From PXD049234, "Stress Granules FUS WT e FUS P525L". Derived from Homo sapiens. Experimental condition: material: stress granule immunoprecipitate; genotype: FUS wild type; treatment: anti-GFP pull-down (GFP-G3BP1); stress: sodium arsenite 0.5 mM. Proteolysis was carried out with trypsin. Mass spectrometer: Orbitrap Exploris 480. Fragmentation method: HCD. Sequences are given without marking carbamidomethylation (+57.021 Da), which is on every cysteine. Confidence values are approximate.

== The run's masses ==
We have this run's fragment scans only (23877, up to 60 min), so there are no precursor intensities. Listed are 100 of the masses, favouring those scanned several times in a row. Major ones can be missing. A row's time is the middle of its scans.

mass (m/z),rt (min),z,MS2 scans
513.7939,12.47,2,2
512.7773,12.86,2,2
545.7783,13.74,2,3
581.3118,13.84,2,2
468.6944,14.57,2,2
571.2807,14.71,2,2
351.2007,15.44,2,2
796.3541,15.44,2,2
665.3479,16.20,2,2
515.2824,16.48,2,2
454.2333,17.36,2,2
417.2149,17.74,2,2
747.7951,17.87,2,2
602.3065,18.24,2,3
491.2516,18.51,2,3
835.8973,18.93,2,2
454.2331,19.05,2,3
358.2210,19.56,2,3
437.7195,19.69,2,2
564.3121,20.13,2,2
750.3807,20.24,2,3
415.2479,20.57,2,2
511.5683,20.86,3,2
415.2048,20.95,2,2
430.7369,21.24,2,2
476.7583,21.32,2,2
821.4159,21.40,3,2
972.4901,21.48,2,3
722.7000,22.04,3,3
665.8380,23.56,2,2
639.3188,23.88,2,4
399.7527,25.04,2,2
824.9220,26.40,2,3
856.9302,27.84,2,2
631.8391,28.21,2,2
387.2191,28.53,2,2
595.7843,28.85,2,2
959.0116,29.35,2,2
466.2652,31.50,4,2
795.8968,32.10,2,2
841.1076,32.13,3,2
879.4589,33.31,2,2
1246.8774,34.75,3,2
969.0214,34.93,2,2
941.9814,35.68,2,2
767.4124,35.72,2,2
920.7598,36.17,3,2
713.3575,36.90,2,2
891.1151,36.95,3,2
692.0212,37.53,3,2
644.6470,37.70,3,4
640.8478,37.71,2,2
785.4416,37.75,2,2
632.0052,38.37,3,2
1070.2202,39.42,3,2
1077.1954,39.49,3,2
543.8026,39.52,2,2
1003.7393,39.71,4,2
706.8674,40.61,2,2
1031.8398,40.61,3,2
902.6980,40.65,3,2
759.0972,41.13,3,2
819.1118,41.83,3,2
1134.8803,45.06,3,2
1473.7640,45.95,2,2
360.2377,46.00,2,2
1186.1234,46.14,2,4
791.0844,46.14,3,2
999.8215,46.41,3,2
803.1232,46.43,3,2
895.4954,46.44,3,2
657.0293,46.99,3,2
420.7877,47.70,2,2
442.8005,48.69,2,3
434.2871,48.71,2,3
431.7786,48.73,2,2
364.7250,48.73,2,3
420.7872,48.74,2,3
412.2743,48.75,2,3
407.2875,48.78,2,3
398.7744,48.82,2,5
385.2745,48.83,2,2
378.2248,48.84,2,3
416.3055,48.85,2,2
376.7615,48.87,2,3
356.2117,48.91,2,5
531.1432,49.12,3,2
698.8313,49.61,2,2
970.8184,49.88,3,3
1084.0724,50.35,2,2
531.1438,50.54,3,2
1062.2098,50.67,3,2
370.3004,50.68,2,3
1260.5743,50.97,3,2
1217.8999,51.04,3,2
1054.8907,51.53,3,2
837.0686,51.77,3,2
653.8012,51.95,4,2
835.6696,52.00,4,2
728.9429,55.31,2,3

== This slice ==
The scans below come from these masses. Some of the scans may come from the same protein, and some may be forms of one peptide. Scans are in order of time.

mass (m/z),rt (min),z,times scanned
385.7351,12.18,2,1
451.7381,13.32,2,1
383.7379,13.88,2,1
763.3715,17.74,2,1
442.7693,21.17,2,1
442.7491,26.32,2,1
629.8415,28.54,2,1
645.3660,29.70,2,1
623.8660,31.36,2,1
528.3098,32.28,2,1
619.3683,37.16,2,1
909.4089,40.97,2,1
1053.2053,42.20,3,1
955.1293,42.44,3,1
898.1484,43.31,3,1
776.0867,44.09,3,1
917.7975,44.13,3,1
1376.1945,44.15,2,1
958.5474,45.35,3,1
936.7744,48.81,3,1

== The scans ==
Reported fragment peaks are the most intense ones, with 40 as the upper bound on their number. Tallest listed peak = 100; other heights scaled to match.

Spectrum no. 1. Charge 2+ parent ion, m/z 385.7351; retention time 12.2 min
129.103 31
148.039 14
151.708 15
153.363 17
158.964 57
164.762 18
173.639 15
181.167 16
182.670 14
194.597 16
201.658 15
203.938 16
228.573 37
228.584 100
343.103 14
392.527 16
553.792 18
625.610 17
Rank 1: KGQKPGR
ID confidence: less likely
Next best: none
Peak labels: none made

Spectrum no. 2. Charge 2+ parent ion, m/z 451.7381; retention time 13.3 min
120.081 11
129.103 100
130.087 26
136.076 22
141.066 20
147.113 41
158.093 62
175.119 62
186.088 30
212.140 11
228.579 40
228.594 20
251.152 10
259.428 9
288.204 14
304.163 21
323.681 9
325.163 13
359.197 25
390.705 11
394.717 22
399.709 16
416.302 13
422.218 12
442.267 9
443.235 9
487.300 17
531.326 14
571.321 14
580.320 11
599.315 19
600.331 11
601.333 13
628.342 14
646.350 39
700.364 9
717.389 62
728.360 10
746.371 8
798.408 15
Rank 1: NAADDKLR
ID confidence: almost certain
Next best: none
Peak labels:
120.081 11 [?]
129.103 100 [?]
130.087 26 [?]
136.076 22 [?]
141.066 20 [?]
147.113 41 [?]
158.093 62 [a2+]
175.119 62 [y1+]
186.088 30 [b2+]
212.140 11 [?]
228.579 40 [?]
228.594 20 [?]
251.152 10 [?]
259.428 9 [?]
288.204 14 [y2+]
304.163 21 [?]
323.681 9 [y5++]
325.163 13 [?]
359.197 25 [y6++]
390.705 11 [?]
394.717 22 [y7++]
399.709 16 [?]
416.302 13 [y3+]
422.218 12 [?]
442.267 9 [?]
443.235 9 [?]
487.300 17 [?]
531.326 14 [y4+]
571.321 14 [?]
580.320 11 [?]
599.315 19 [?]
600.331 11 [?]
601.333 13 [?]
628.342 14 [y5-H2O+]
646.350 39 [y5+]
700.364 9 [y6-NH3+]
717.389 62 [y6+]
728.360 10 [b7+]
746.371 8 [?]
798.408 15 [?]

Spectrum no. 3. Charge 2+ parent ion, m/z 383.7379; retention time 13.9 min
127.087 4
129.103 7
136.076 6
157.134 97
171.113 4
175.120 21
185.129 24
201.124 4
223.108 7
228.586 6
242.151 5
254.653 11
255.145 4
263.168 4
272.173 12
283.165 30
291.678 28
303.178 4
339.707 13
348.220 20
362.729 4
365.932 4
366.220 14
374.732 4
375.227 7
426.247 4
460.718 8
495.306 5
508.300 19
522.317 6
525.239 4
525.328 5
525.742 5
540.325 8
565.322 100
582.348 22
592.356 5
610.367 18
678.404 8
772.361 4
Rank 1: ALGPRPR
ID confidence: more likely than not
Next best: none
Peak labels:
127.087 4 [?]
129.103 7 [?]
136.076 6 [?]
157.134 97 [a2+]
171.113 4 [internal-LG]
175.120 21 [y1+]
185.129 24 [b2+]
201.124 4 [?]
223.108 7 [?]
228.586 6 [?]
242.151 5 [b3+]
254.653 11 [y4-NH3++]
255.145 4 [y2-NH3+]
263.168 4 [y4++]
272.173 12 [y2+]
283.165 30 [y5-NH3++]
291.678 28 [y5++]
303.178 4 [?]
339.707 13 [y6-NH3++]
348.220 20 [y6++]
362.729 4 [?]
365.932 4 [?]
366.220 14 [?]
374.732 4 [precursor-H2O++]
375.227 7 [precursor-NH3++]
426.247 4 [?]
460.718 8 [?]
495.306 5 [b5+]
508.300 19 [y4-NH3+]
522.317 6 [?]
525.239 4 [?]
525.328 5 [y4+]
525.742 5 [?]
540.325 8 [?]
565.322 100 [y5-NH3+]
582.348 22 [y5+]
592.356 5 [b6+]
610.367 18 [?]
678.404 8 [y6-NH3+]
772.361 4 [?]

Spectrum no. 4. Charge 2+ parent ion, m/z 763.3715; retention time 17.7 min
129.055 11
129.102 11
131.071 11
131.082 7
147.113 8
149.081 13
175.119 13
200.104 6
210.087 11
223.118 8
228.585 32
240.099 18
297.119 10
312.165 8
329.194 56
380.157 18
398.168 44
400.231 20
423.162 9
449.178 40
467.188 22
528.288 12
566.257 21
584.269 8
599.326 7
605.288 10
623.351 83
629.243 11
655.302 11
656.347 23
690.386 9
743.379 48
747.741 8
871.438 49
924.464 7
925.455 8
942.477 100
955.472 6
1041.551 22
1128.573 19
Rank 1: [-17.0265]-QQGTSVAQSGAQAPGR
ID confidence: almost certain
Next best: none
Peak labels:
129.055 11 [?]
129.102 11 [?]
131.071 11 [?]
131.082 7 [?]
147.113 8 [?]
149.081 13 [?]
175.119 13 [y1+]
200.104 6 [internal-AQ]
210.087 11 [?]
223.118 8 [?]
228.585 32 [?]
240.099 18 [b2+]
297.119 10 [b3+]
312.165 8 [y3-NH3+]
329.194 56 [y3+]
380.157 18 [b4-H2O+]
398.168 44 [b4+]
400.231 20 [y4+]
423.162 9 [?]
449.178 40 [?]
467.188 22 [b5-H2O+]
528.288 12 [y5+]
566.257 21 [b6-H2O+]
584.269 8 [b6+]
599.326 7 [y6+]
605.288 10 [?]
623.351 83 [?]
629.243 11 [?]
655.302 11 [b7+]
656.347 23 [y7+]
690.386 9 [?]
743.379 48 [y8+]
747.741 8 [?]
871.438 49 [y9+]
924.464 7 [y10-H2O+]
925.455 8 [y10-NH3+]
942.477 100 [y10+]
955.472 6 [?]
1041.551 22 [y11+]
1128.573 19 [y12+]

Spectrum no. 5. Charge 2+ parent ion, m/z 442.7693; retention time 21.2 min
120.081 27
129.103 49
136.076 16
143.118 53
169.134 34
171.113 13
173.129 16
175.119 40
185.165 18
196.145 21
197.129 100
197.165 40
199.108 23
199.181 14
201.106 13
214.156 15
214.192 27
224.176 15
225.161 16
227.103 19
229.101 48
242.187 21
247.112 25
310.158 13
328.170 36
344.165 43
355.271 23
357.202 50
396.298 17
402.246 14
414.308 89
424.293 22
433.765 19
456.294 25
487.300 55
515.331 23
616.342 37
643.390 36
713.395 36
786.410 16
Rank 1: QIQLINR
ID confidence: highly likely
Next best: QLQIQVR [less likely]
More than one sequence is compatible with the scan.
Peak labels for the leading candidate:
120.081 27 [?]
129.103 49 [?]
136.076 16 [?]
143.118 53 [?]
169.134 34 [?]
171.113 13 [?]
173.129 16 [?]
175.119 40 [y1+]
185.165 18 [?]
196.145 21 [?]
197.129 100 [?]
197.165 40 [?]
199.108 23 [?]
199.181 14 [?]
201.106 13 [?]
214.156 15 [a2+]
214.192 27 [?]
224.176 15 [?]
225.161 16 [?]
227.103 19 [?]
229.101 48 [?]
242.187 21 [?]
247.112 25 [?]
310.158 13 [?]
328.170 36 [?]
344.165 43 [?]
355.271 23 [?]
357.202 50 [?]
396.298 17 [?]
402.246 14 [y3+]
414.308 89 [?]
424.293 22 [?]
433.765 19 [precursor-H2O++]
456.294 25 [?]
487.300 55 [?]
515.331 23 [y4+]
616.342 37 [?]
643.390 36 [y5+]
713.395 36 [?]
786.410 16 [?]

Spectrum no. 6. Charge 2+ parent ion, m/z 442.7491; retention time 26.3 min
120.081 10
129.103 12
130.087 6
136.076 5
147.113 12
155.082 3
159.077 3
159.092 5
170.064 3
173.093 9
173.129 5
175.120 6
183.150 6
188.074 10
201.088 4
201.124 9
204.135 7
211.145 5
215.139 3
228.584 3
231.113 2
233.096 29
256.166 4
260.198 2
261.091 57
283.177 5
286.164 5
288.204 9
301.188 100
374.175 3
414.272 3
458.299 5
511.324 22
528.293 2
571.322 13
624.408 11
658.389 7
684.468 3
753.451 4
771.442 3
Rank 1: MEIPIPGK
ID confidence: almost certain
Next best: none
Peak labels:
120.081 10 [?]
129.103 12 [y1-H2O+]
130.087 6 [y1-NH3+]
136.076 5 [?]
147.113 12 [y1+]
155.082 3 [internal-PG]
159.077 3 [?]
159.092 5 [?]
170.064 3 [?]
173.093 9 [?]
173.129 5 [?]
175.120 6 [?]
183.150 6 [internal-IP-CO]
188.074 10 [?]
201.088 4 [?]
201.124 9 [?]
204.135 7 [y2+]
211.145 5 [internal-IP]
215.139 3 [?]
228.584 3 [?]
231.113 2 [?]
233.096 29 [a2+]
256.166 4 [y5++]
260.198 2 [?]
261.091 57 [b2+]
283.177 5 [y3-H2O+]
286.164 5 [?]
288.204 9 [?]
301.188 100 [y3+]
374.175 3 [b3+]
414.272 3 [y4+]
458.299 5 [?]
511.324 22 [y5+]
528.293 2 [?]
571.322 13 [?]
624.408 11 [y6+]
658.389 7 [?]
684.468 3 [?]
753.451 4 [y7+]
771.442 3 [?]

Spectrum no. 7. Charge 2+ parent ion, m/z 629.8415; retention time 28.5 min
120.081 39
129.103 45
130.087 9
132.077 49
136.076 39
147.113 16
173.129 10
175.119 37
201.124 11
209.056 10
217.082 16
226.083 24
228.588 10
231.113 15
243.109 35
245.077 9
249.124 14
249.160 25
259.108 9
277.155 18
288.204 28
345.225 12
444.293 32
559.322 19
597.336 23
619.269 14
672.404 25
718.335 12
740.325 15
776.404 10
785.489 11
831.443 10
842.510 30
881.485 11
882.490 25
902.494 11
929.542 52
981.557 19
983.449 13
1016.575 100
Rank 1: NQSSGLLDVGLR
ID confidence: almost certain
Next best: none
Peak labels:
120.081 39 [?]
129.103 45 [?]
130.087 9 [?]
132.077 49 [?]
136.076 39 [?]
147.113 16 [?]
173.129 10 [?]
175.119 37 [y1+]
201.124 11 [?]
209.056 10 [?]
217.082 16 [?]
226.083 24 [b2-NH3+]
228.588 10 [?]
231.113 15 [?]
243.109 35 [b2+]
245.077 9 [?]
249.124 14 [?]
249.160 25 [?]
259.108 9 [?]
277.155 18 [?]
288.204 28 [y2+]
345.225 12 [y3+]
444.293 32 [y4+]
559.322 19 [y5+]
597.336 23 [?]
619.269 14 [?]
672.404 25 [y6+]
718.335 12 [?]
740.325 15 [?]
776.404 10 [?]
785.489 11 [y7+]
831.443 10 [?]
842.510 30 [y8+]
881.485 11 [?]
882.490 25 [?]
902.494 11 [?]
929.542 52 [y9+]
981.557 19 [?]
983.449 13 [?]
1016.575 100 [y10+]

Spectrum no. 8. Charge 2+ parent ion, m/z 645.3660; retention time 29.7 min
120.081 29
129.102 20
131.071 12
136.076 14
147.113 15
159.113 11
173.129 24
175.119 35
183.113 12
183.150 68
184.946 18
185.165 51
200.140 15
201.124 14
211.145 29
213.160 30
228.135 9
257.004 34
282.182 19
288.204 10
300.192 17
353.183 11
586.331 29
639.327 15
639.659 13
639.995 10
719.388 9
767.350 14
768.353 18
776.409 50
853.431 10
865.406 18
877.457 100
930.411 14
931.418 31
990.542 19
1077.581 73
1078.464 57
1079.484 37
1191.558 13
Rank 1: VLSITGCSAILR
ID confidence: almost certain
Next best: none
Peak labels:
120.081 29 [?]
129.102 20 [?]
131.071 12 [?]
136.076 14 [?]
147.113 15 [?]
159.113 11 [?]
173.129 24 [internal-LS-CO]
175.119 35 [y1+]
183.113 12 [internal-LS-H2O]
183.150 68 [?]
184.946 18 [?]
185.165 51 [a2+]
200.140 15 [?]
201.124 14 [internal-LS]
211.145 29 [?]
213.160 30 [b2+]
228.135 9 [?]
257.004 34 [?]
282.182 19 [b3-H2O+]
288.204 10 [y2+]
300.192 17 [b3+]
353.183 11 [?]
586.331 29 [?]
639.327 15 [?]
639.659 13 [?]
639.995 10 [?]
719.388 9 [y6+]
767.350 14 [?]
768.353 18 [?]
776.409 50 [y7+]
853.431 10 [?]
865.406 18 [?]
877.457 100 [y8+]
930.411 14 [?]
931.418 31 [?]
990.542 19 [y9+]
1077.581 73 [y10+]
1078.464 57 [?]
1079.484 37 [?]
1191.558 13 [?]

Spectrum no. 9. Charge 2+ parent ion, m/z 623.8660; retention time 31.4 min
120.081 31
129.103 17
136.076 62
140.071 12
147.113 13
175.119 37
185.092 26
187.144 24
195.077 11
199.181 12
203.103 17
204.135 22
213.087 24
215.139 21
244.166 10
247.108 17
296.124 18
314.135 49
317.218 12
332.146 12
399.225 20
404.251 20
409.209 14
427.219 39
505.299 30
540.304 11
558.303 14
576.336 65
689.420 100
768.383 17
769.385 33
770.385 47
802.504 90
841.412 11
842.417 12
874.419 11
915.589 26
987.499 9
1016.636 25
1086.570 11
Rank 1: ETTLLLATSLGK
ID confidence: almost certain
Next best: none
Peak labels:
120.081 31 [?]
129.103 17 [y1-H2O+]
136.076 62 [?]
140.071 12 [?]
147.113 13 [y1+]
175.119 37 [?]
185.092 26 [?]
187.144 24 [internal-TL-CO]
195.077 11 [?]
199.181 12 [?]
203.103 17 [a2+]
204.135 22 [y2+]
213.087 24 [b2-H2O+]
215.139 21 [internal-TL]
244.166 10 [?]
247.108 17 [?]
296.124 18 [?]
314.135 49 [b3-H2O+]
317.218 12 [y3+]
332.146 12 [b3+]
399.225 20 [?]
404.251 20 [y4+]
409.209 14 [?]
427.219 39 [b4-H2O+]
505.299 30 [y5+]
540.304 11 [b5-H2O+]
558.303 14 [?]
576.336 65 [y6+]
689.420 100 [y7+]
768.383 17 [?]
769.385 33 [?]
770.385 47 [?]
802.504 90 [y8+]
841.412 11 [?]
842.417 12 [?]
874.419 11 [?]
915.589 26 [y9+]
987.499 9 [?]
1016.636 25 [y10+]
1086.570 11 [?]

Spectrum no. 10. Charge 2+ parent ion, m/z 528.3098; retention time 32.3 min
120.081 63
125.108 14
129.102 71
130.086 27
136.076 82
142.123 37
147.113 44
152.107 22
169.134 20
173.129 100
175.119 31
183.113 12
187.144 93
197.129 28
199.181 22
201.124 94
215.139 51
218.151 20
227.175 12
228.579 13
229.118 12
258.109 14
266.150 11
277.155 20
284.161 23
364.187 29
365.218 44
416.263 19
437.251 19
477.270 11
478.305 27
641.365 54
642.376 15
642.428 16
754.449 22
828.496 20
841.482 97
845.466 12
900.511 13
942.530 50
Rank 1: LTSLYLFAK
ID confidence: almost certain
Next best: none
Peak labels:
120.081 63 [imm. F]
125.108 14 [?]
129.102 71 [y1-H2O+]
130.086 27 [y1-NH3+]
136.076 82 [imm. Y]
142.123 37 [?]
147.113 44 [y1+]
152.107 22 [?]
169.134 20 [?]
173.129 100 [?]
175.119 31 [?]
183.113 12 [?]
187.144 93 [a2+]
197.129 28 [b2-H2O+]
199.181 22 [?]
201.124 94 [y2-NH3+]
215.139 51 [b2+]
218.151 20 [y2+]
227.175 12 [?]
228.579 13 [?]
229.118 12 [?]
258.109 14 [?]
266.150 11 [?]
277.155 20 [internal-LY]
284.161 23 [b3-H2O+]
364.187 29 [internal-SLY]
365.218 44 [y3+]
416.263 19 [?]
437.251 19 [?]
477.270 11 [internal-SLYL]
478.305 27 [y4+]
641.365 54 [y5+]
642.376 15 [?]
642.428 16 [?]
754.449 22 [y6+]
828.496 20 [?]
841.482 97 [y7+]
845.466 12 [?]
900.511 13 [?]
942.530 50 [y8+]

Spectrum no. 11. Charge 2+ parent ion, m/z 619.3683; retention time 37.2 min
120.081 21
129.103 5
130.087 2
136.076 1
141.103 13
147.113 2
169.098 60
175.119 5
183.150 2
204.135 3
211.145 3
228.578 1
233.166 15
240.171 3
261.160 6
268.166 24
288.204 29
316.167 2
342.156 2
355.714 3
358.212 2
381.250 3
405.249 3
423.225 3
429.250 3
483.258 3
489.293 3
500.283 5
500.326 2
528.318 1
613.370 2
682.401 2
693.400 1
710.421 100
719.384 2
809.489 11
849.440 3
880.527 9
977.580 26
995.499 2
Rank 1: LFPAVPLPDIR
ID confidence: almost certain
Next best: none
Peak labels:
120.081 21 [imm. F]
129.103 5 [?]
130.087 2 [?]
136.076 1 [?]
141.103 13 [internal-PA-CO]
147.113 2 [?]
169.098 60 [internal-PA]
175.119 5 [y1+]
183.150 2 [internal-PL-CO]
204.135 3 [?]
211.145 3 [internal-PL]
228.578 1 [?]
233.166 15 [a2+]
240.171 3 [?]
261.160 6 [b2+]
268.166 24 [internal-PAV]
288.204 29 [y2+]
316.167 2 [internal-FPA]
342.156 2 [?]
355.714 3 [y6++]
358.212 2 [b3+]
381.250 3 [internal-AVPL]
405.249 3 [y7++]
423.225 3 [internal-PLPD]
429.250 3 [b4+]
483.258 3 [y4-NH3+]
489.293 3 [y9++]
500.283 5 [y4+]
500.326 2 [a5+]
528.318 1 [b5+]
613.370 2 [y5+]
682.401 2 [?]
693.400 1 [y6-NH3+]
710.421 100 [y6+]
719.384 2 [?]
809.489 11 [y7+]
849.440 3 [?]
880.527 9 [y8+]
977.580 26 [y9+]
995.499 2 [?]

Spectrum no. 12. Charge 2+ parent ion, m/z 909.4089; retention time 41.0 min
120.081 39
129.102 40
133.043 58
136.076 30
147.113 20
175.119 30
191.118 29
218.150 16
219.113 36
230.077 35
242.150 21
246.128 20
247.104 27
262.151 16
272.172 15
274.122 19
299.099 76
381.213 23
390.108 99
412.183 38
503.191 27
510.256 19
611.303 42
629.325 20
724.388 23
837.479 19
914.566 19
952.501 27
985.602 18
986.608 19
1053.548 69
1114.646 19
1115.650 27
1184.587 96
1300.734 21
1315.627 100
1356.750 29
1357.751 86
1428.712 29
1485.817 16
Rank 1: DNCLMMTDLLTEYAK
ID confidence: almost certain
Next best: none
Peak labels:
120.081 39 [?]
129.102 40 [y1-H2O+]
133.043 58 [imm. C(cam)]
136.076 30 [imm. Y]
147.113 20 [y1+]
175.119 30 [?]
191.118 29 [?]
218.150 16 [y2+]
219.113 36 [?]
230.077 35 [b2+]
242.150 21 [?]
246.128 20 [internal-CL-CO]
247.104 27 [?]
262.151 16 [?]
272.172 15 [?]
274.122 19 [internal-CL]
299.099 76 [?]
381.213 23 [y3+]
390.108 99 [b3+]
412.183 38 [?]
503.191 27 [b4+]
510.256 19 [y4+]
611.303 42 [y5+]
629.325 20 [?]
724.388 23 [y6+]
837.479 19 [y7+]
914.566 19 [?]
952.501 27 [y8+]
985.602 18 [?]
986.608 19 [?]
1053.548 69 [y9+]
1114.646 19 [?]
1115.650 27 [?]
1184.587 96 [y10+]
1300.734 21 [?]
1315.627 100 [y11+]
1356.750 29 [?]
1357.751 86 [?]
1428.712 29 [y12+]
1485.817 16 [?]
Likely interfering peptide: AFLQGGQEATDIALLLR, 2+, precursor 908.50. Ions: 175.12 [y1+] | 219.11 [b2+] | 914.57 [y8+] | 985.60 [y9+] | 1114.65 [y10+] | 1356.75 [y13+]

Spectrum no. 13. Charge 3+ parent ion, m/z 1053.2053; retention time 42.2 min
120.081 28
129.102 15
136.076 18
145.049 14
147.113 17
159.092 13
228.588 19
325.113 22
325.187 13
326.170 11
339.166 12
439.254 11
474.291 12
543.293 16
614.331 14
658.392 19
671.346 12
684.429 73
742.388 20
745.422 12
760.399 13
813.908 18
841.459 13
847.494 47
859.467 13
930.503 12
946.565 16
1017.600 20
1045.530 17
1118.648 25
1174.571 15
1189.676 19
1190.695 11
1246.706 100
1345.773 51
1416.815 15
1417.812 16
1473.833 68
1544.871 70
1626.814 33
Rank 1: AVIQSELLSFSDQLPVQQEN[+0.9840]GQSPFGPLK
ID confidence: highly likely
Next best: none
Peak labels:
120.081 28 [imm. F]
129.102 15 [y1-H2O+]
136.076 18 [?]
145.049 14 [?]
147.113 17 [y1+]
159.092 13 [?]
228.588 19 [?]
325.113 22 [?]
325.187 13 [?]
326.170 11 [?]
339.166 12 [?]
439.254 11 [?]
474.291 12 [?]
543.293 16 [?]
614.331 14 [?]
658.392 19 [y6+]
671.346 12 [?]
684.429 73 [?]
742.388 20 [?]
745.422 12 [y7+]
760.399 13 [?]
813.908 18 [y15++]
841.459 13 [?]
847.494 47 [?]
859.467 13 [?]
930.503 12 [y9+]
946.565 16 [?]
1017.600 20 [?]
1045.530 17 [y10+]
1118.648 25 [?]
1174.571 15 [y11+]
1189.676 19 [?]
1190.695 11 [?]
1246.706 100 [?]
1345.773 51 [?]
1416.815 15 [?]
1417.812 16 [?]
1473.833 68 [?]
1544.871 70 [?]
1626.814 33 [y15+]

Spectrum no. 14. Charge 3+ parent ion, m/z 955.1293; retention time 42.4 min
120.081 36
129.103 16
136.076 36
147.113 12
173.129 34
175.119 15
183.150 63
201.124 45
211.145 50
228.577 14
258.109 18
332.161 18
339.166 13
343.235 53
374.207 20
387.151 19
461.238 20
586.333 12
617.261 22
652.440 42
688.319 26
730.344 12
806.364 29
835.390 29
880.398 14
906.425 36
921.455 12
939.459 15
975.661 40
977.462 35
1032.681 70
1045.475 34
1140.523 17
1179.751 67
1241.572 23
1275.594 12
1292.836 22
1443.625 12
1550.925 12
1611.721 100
Rank 1: SLIPIYSPFSFPASDTYAAFSSHMAR
ID confidence: highly likely
Next best: none
Peak labels:
120.081 36 [imm. F]
129.103 16 [?]
136.076 36 [imm. Y]
147.113 12 [?]
173.129 34 [a2+]
175.119 15 [y1+]
183.150 63 [internal-IP-CO]
201.124 45 [b2+]
211.145 50 [internal-IP]
228.577 14 [?]
258.109 18 [?]
332.161 18 [internal-SPF]
339.166 13 [?]
343.235 53 [?]
374.207 20 [internal-PIY]
387.151 19 [?]
461.238 20 [internal-PIYS]
586.333 12 [?]
617.261 22 [?]
652.440 42 [?]
688.319 26 [y6+]
730.344 12 [?]
806.364 29 [y15++]
835.390 29 [y7+]
880.398 14 [?]
906.425 36 [y8+]
921.455 12 [?]
939.459 15 [?]
975.661 40 [?]
977.462 35 [y9+]
1032.681 70 [?]
1045.475 34 [y19++]
1140.523 17 [y10+]
1179.751 67 [?]
1241.572 23 [y11+]
1275.594 12 [y23++]
1292.836 22 [?]
1443.625 12 [y13+]
1550.925 12 [?]
1611.721 100 [y15+]

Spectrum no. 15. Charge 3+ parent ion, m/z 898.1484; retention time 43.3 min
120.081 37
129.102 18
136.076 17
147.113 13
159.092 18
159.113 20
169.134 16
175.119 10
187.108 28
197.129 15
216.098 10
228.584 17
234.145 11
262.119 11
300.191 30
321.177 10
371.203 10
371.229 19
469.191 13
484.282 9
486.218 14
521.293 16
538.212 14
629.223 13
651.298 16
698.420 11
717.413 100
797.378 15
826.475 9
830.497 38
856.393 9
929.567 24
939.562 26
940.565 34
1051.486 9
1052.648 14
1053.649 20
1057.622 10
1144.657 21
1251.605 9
Rank 1: SVIAWGTTQPVFNFSQVIPVSLSSK
ID confidence: almost certain
Next best: none
Peak labels:
120.081 37 [imm. F]
129.102 18 [y1-H2O+]
136.076 17 [?]
147.113 13 [y1+]
159.092 18 [imm. W]
159.113 20 [a2+]
169.134 16 [internal-PV-CO]
175.119 10 [?]
187.108 28 [b2+]
197.129 15 [internal-PV]
216.098 10 [internal-SQ]
228.584 17 [?]
234.145 11 [y2+]
262.119 11 [internal-FN]
300.191 30 [b3+]
321.177 10 [y3+]
371.203 10 [?]
371.229 19 [b4+]
469.191 13 [?]
484.282 9 [?]
486.218 14 [?]
521.293 16 [y5+]
538.212 14 [?]
629.223 13 [?]
651.298 16 [?]
698.420 11 [?]
717.413 100 [y7+]
797.378 15 [?]
826.475 9 [?]
830.497 38 [y8+]
856.393 9 [?]
929.567 24 [y9+]
939.562 26 [?]
940.565 34 [?]
1051.486 9 [?]
1052.648 14 [?]
1053.649 20 [?]
1057.622 10 [y10+]
1144.657 21 [y11+]
1251.605 9 [?]

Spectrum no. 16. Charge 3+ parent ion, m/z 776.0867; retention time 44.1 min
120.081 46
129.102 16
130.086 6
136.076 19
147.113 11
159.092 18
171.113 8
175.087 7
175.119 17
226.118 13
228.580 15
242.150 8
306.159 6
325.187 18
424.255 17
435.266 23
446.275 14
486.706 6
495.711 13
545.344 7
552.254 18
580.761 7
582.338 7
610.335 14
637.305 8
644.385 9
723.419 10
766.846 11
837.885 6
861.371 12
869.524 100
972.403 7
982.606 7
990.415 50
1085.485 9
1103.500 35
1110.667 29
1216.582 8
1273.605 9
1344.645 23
Rank 1: TYGHSSVEELLGAIPQVVWIK
ID confidence: almost certain
Next best: none
Peak labels:
120.081 46 [?]
129.102 16 [y1-H2O+]
130.086 6 [y1-NH3+]
136.076 19 [imm. Y]
147.113 11 [y1+]
159.092 18 [imm. W]
171.113 8 [internal-LG]
175.087 7 [?]
175.119 17 [?]
226.118 13 [internal-PQ]
228.580 15 [?]
242.150 8 [internal-LGA]
306.159 6 [?]
325.187 18 [internal-PQV]
424.255 17 [internal-PQVV]
435.266 23 [y7++]
446.275 14 [y3+]
486.706 6 [b9-H2O++]
495.711 13 [b9++]
545.344 7 [y4+]
552.254 18 [b10++]
580.761 7 [?]
582.338 7 [?]
610.335 14 [internal-PQVVW]
637.305 8 [b12++]
644.385 9 [?]
723.419 10 [internal-PQVVWI]
766.846 11 [?]
837.885 6 [?]
861.371 12 [b8+]
869.524 100 [y7+]
972.403 7 [b9-H2O+]
982.606 7 [y8+]
990.415 50 [b9+]
1085.485 9 [b10-H2O+]
1103.500 35 [b10+]
1110.667 29 [y10+]
1216.582 8 [b11+]
1273.605 9 [b12+]
1344.645 23 [b13+]

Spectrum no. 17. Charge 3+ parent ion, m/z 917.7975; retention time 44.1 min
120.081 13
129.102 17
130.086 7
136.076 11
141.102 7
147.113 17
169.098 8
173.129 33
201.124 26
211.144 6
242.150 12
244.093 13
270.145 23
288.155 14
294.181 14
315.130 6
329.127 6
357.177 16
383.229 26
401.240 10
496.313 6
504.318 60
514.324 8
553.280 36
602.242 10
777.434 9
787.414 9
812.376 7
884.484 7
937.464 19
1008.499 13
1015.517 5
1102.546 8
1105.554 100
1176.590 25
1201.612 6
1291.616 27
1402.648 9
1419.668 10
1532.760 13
Rank 1: SLSLLSAETMSVLQDAPACCLPLFK
ID confidence: almost certain
Next best: none
Peak labels:
120.081 13 [imm. F]
129.102 17 [y1-H2O+]
130.086 7 [y1-NH3+]
136.076 11 [?]
141.102 7 [internal-AP-CO]
147.113 17 [y1+]
169.098 8 [internal-AP]
173.129 33 [a2+]
201.124 26 [b2+]
211.144 6 [internal-LP]
242.150 12 [internal-LQ]
244.093 13 [internal-QD]
270.145 23 [b3-H2O+]
288.155 14 [b3+]
294.181 14 [y2+]
315.130 6 [internal-QDA]
329.127 6 [internal-PAC]
357.177 16 [internal-LQD]
383.229 26 [b4-H2O+]
401.240 10 [b4+]
496.313 6 [b5-H2O+]
504.318 60 [y4+]
514.324 8 [b5+]
553.280 36 [y9++]
602.242 10 [internal-PACCL]
777.434 9 [y6+]
787.414 9 [?]
812.376 7 [?]
884.484 7 [?]
937.464 19 [y7+]
1008.499 13 [y8+]
1015.517 5 [b10-H2O+]
1102.546 8 [b11-H2O+]
1105.554 100 [y9+]
1176.590 25 [y10+]
1201.612 6 [b12-H2O+]
1291.616 27 [y11+]
1402.648 9 [y12-NH3+]
1419.668 10 [y12+]
1532.760 13 [y13+]

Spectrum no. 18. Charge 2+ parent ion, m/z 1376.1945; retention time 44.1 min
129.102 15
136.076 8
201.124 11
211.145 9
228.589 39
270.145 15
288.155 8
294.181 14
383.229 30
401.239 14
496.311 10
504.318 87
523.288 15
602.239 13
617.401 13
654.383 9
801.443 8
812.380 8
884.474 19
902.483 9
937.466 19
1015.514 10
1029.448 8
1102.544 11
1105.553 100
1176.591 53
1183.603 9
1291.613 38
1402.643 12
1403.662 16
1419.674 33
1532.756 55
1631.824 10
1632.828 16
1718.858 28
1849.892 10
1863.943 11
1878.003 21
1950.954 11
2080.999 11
Same neutral mass as scan 17, in a different charge state and at about the same time. Recurring here: that scan's y2+, y4+, y7+, y9+, y10+, y11+, y12+ and y13+.
Rank 1: SLSLLSAETMSVLQDAPACCLPLFK
ID confidence: almost certain
Next best: none
Peak labels:
129.102 15 [y1-H2O+]
136.076 8 [?]
201.124 11 [b2+]
211.145 9 [internal-LP]
228.589 39 [?]
270.145 15 [b3-H2O+]
288.155 8 [b3+]
294.181 14 [y2+]
383.229 30 [b4-H2O+]
401.239 14 [b4+]
496.311 10 [b5-H2O+]
504.318 87 [y4+]
523.288 15 [?]
602.239 13 [internal-PACCL]
617.401 13 [y5+]
654.383 9 [b7-H2O+]
801.443 8 [b8+]
812.380 8 [?]
884.474 19 [b9-H2O+]
902.483 9 [b9+]
937.466 19 [y7+]
1015.514 10 [b10-H2O+]
1029.448 8 [?]
1102.544 11 [b11-H2O+]
1105.553 100 [y9+]
1176.591 53 [y10+]
1183.603 9 [?]
1291.613 38 [y11+]
1402.643 12 [y12-NH3+]
1403.662 16 [?]
1419.674 33 [y12+]
1532.756 55 [y13+]
1631.824 10 [y14+]
1632.828 16 [y14+ iso1]
1718.858 28 [y15+]
1849.892 10 [y16+]
1863.943 11 [?]
1878.003 21 [?]
1950.954 11 [y17+]
2080.999 11 [?]

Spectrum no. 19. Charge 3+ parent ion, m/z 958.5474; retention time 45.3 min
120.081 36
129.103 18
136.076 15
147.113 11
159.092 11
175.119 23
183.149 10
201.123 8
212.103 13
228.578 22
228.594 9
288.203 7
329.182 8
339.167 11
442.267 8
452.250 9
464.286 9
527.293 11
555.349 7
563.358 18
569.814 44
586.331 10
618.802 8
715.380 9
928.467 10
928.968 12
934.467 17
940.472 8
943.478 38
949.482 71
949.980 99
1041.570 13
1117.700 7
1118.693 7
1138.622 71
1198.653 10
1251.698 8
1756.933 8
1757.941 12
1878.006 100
Rank 1: QSLLLPGPIVVPNFFLPPQQLEASLR
ID confidence: highly likely
Next best: none
Peak labels:
120.081 36 [imm. F]
129.103 18 [?]
136.076 15 [?]
147.113 11 [?]
159.092 11 [?]
175.119 23 [y1+]
183.149 10 [?]
201.123 8 [?]
212.103 13 [?]
228.578 22 [?]
228.594 9 [?]
288.203 7 [y2+]
329.182 8 [b3+]
339.167 11 [?]
442.267 8 [b4+]
452.250 9 [?]
464.286 9 [internal-PGPIV]
527.293 11 [?]
555.349 7 [b5+]
563.358 18 [internal-PGPIVV]
569.814 44 [y10++]
586.331 10 [?]
618.802 8 [?]
715.380 9 [?]
928.467 10 [?]
928.968 12 [?]
934.467 17 [?]
940.472 8 [?]
943.478 38 [?]
949.482 71 [?]
949.980 99 [?]
1041.570 13 [y9+]
1117.700 7 [b11+]
1118.693 7 [?]
1138.622 71 [y10+]
1198.653 10 [?]
1251.698 8 [y11+]
1756.933 8 [y15+]
1757.941 12 [y15+ iso1]
1878.006 100 [?]

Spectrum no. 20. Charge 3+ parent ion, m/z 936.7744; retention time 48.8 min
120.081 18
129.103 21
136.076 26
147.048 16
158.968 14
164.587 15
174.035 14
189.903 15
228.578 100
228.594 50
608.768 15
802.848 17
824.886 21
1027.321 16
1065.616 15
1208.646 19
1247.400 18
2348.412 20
Rank 1: no reliable match

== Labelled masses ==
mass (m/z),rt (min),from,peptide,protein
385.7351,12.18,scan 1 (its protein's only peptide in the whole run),KGQKPGR (only a guess),"ENO4, if the peptide is right (rests on one peptide)"
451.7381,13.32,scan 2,NAADDKLR,MARF1
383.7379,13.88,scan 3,ALGPRPR (uncertain),"REPIN1, if the peptide is right"
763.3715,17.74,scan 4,[-17.0265]-QQGTSVAQSGAQAPGR,REPIN1
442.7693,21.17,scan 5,QIQLINR,MARF1
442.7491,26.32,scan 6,MEIPIPGK,MARF1
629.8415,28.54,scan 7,NQSSGLLDVGLR,C2CD3
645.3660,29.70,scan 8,VLSITGCSAILR,MARF1
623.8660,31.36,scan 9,ETTLLLATSLGK,MARF1
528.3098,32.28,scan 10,LTSLYLFAK,MARF1
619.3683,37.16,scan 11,LFPAVPLPDIR,MARF1
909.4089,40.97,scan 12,DNCLMMTDLLTEYAK,MARF1
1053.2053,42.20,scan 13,AVIQSELLSFSDQLPVQQEN[+0.9840]GQSPFGPLK,C2CD3
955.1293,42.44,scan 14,SLIPIYSPFSFPASDTYAAFSSHMAR,C2CD3
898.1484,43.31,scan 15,SVIAWGTTQPVFNFSQVIPVSLSSK,C2CD3
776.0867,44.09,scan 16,TYGHSSVEELLGAIPQVVWIK,MARF1
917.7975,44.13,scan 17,SLSLLSAETMSVLQDAPACCLPLFK,MARF1
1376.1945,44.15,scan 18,SLSLLSAETMSVLQDAPACCLPLFK,MARF1
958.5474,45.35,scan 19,QSLLLPGPIVVPNFFLPPQQLEASLR,C2CD3
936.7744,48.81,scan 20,unknown,-

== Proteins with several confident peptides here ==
- Scans 2, 5, 6, 8, 9, 10, 11, 12, 16, 17 and 18: 10 peptides of Meiosis regulator and mRNA stability factor 1 (MARF1, Q9Y4F3). These scans cover residues 74-84, 319-330, 423-430, 543-554, 875-899, 1352-1366, 1403-1409, 1484-1492, 1527-1547 and 1672-1679 of its 1742 residues.
- Scans 7, 13, 14, 15 and 19: 5 peptides of C2 domain-containing protein 3 (C2CD3, Q4AC94). These scans cover residues 667-695, 845-869, 1169-1180, 1786-1811 and 2266-2291 of its 2353 residues.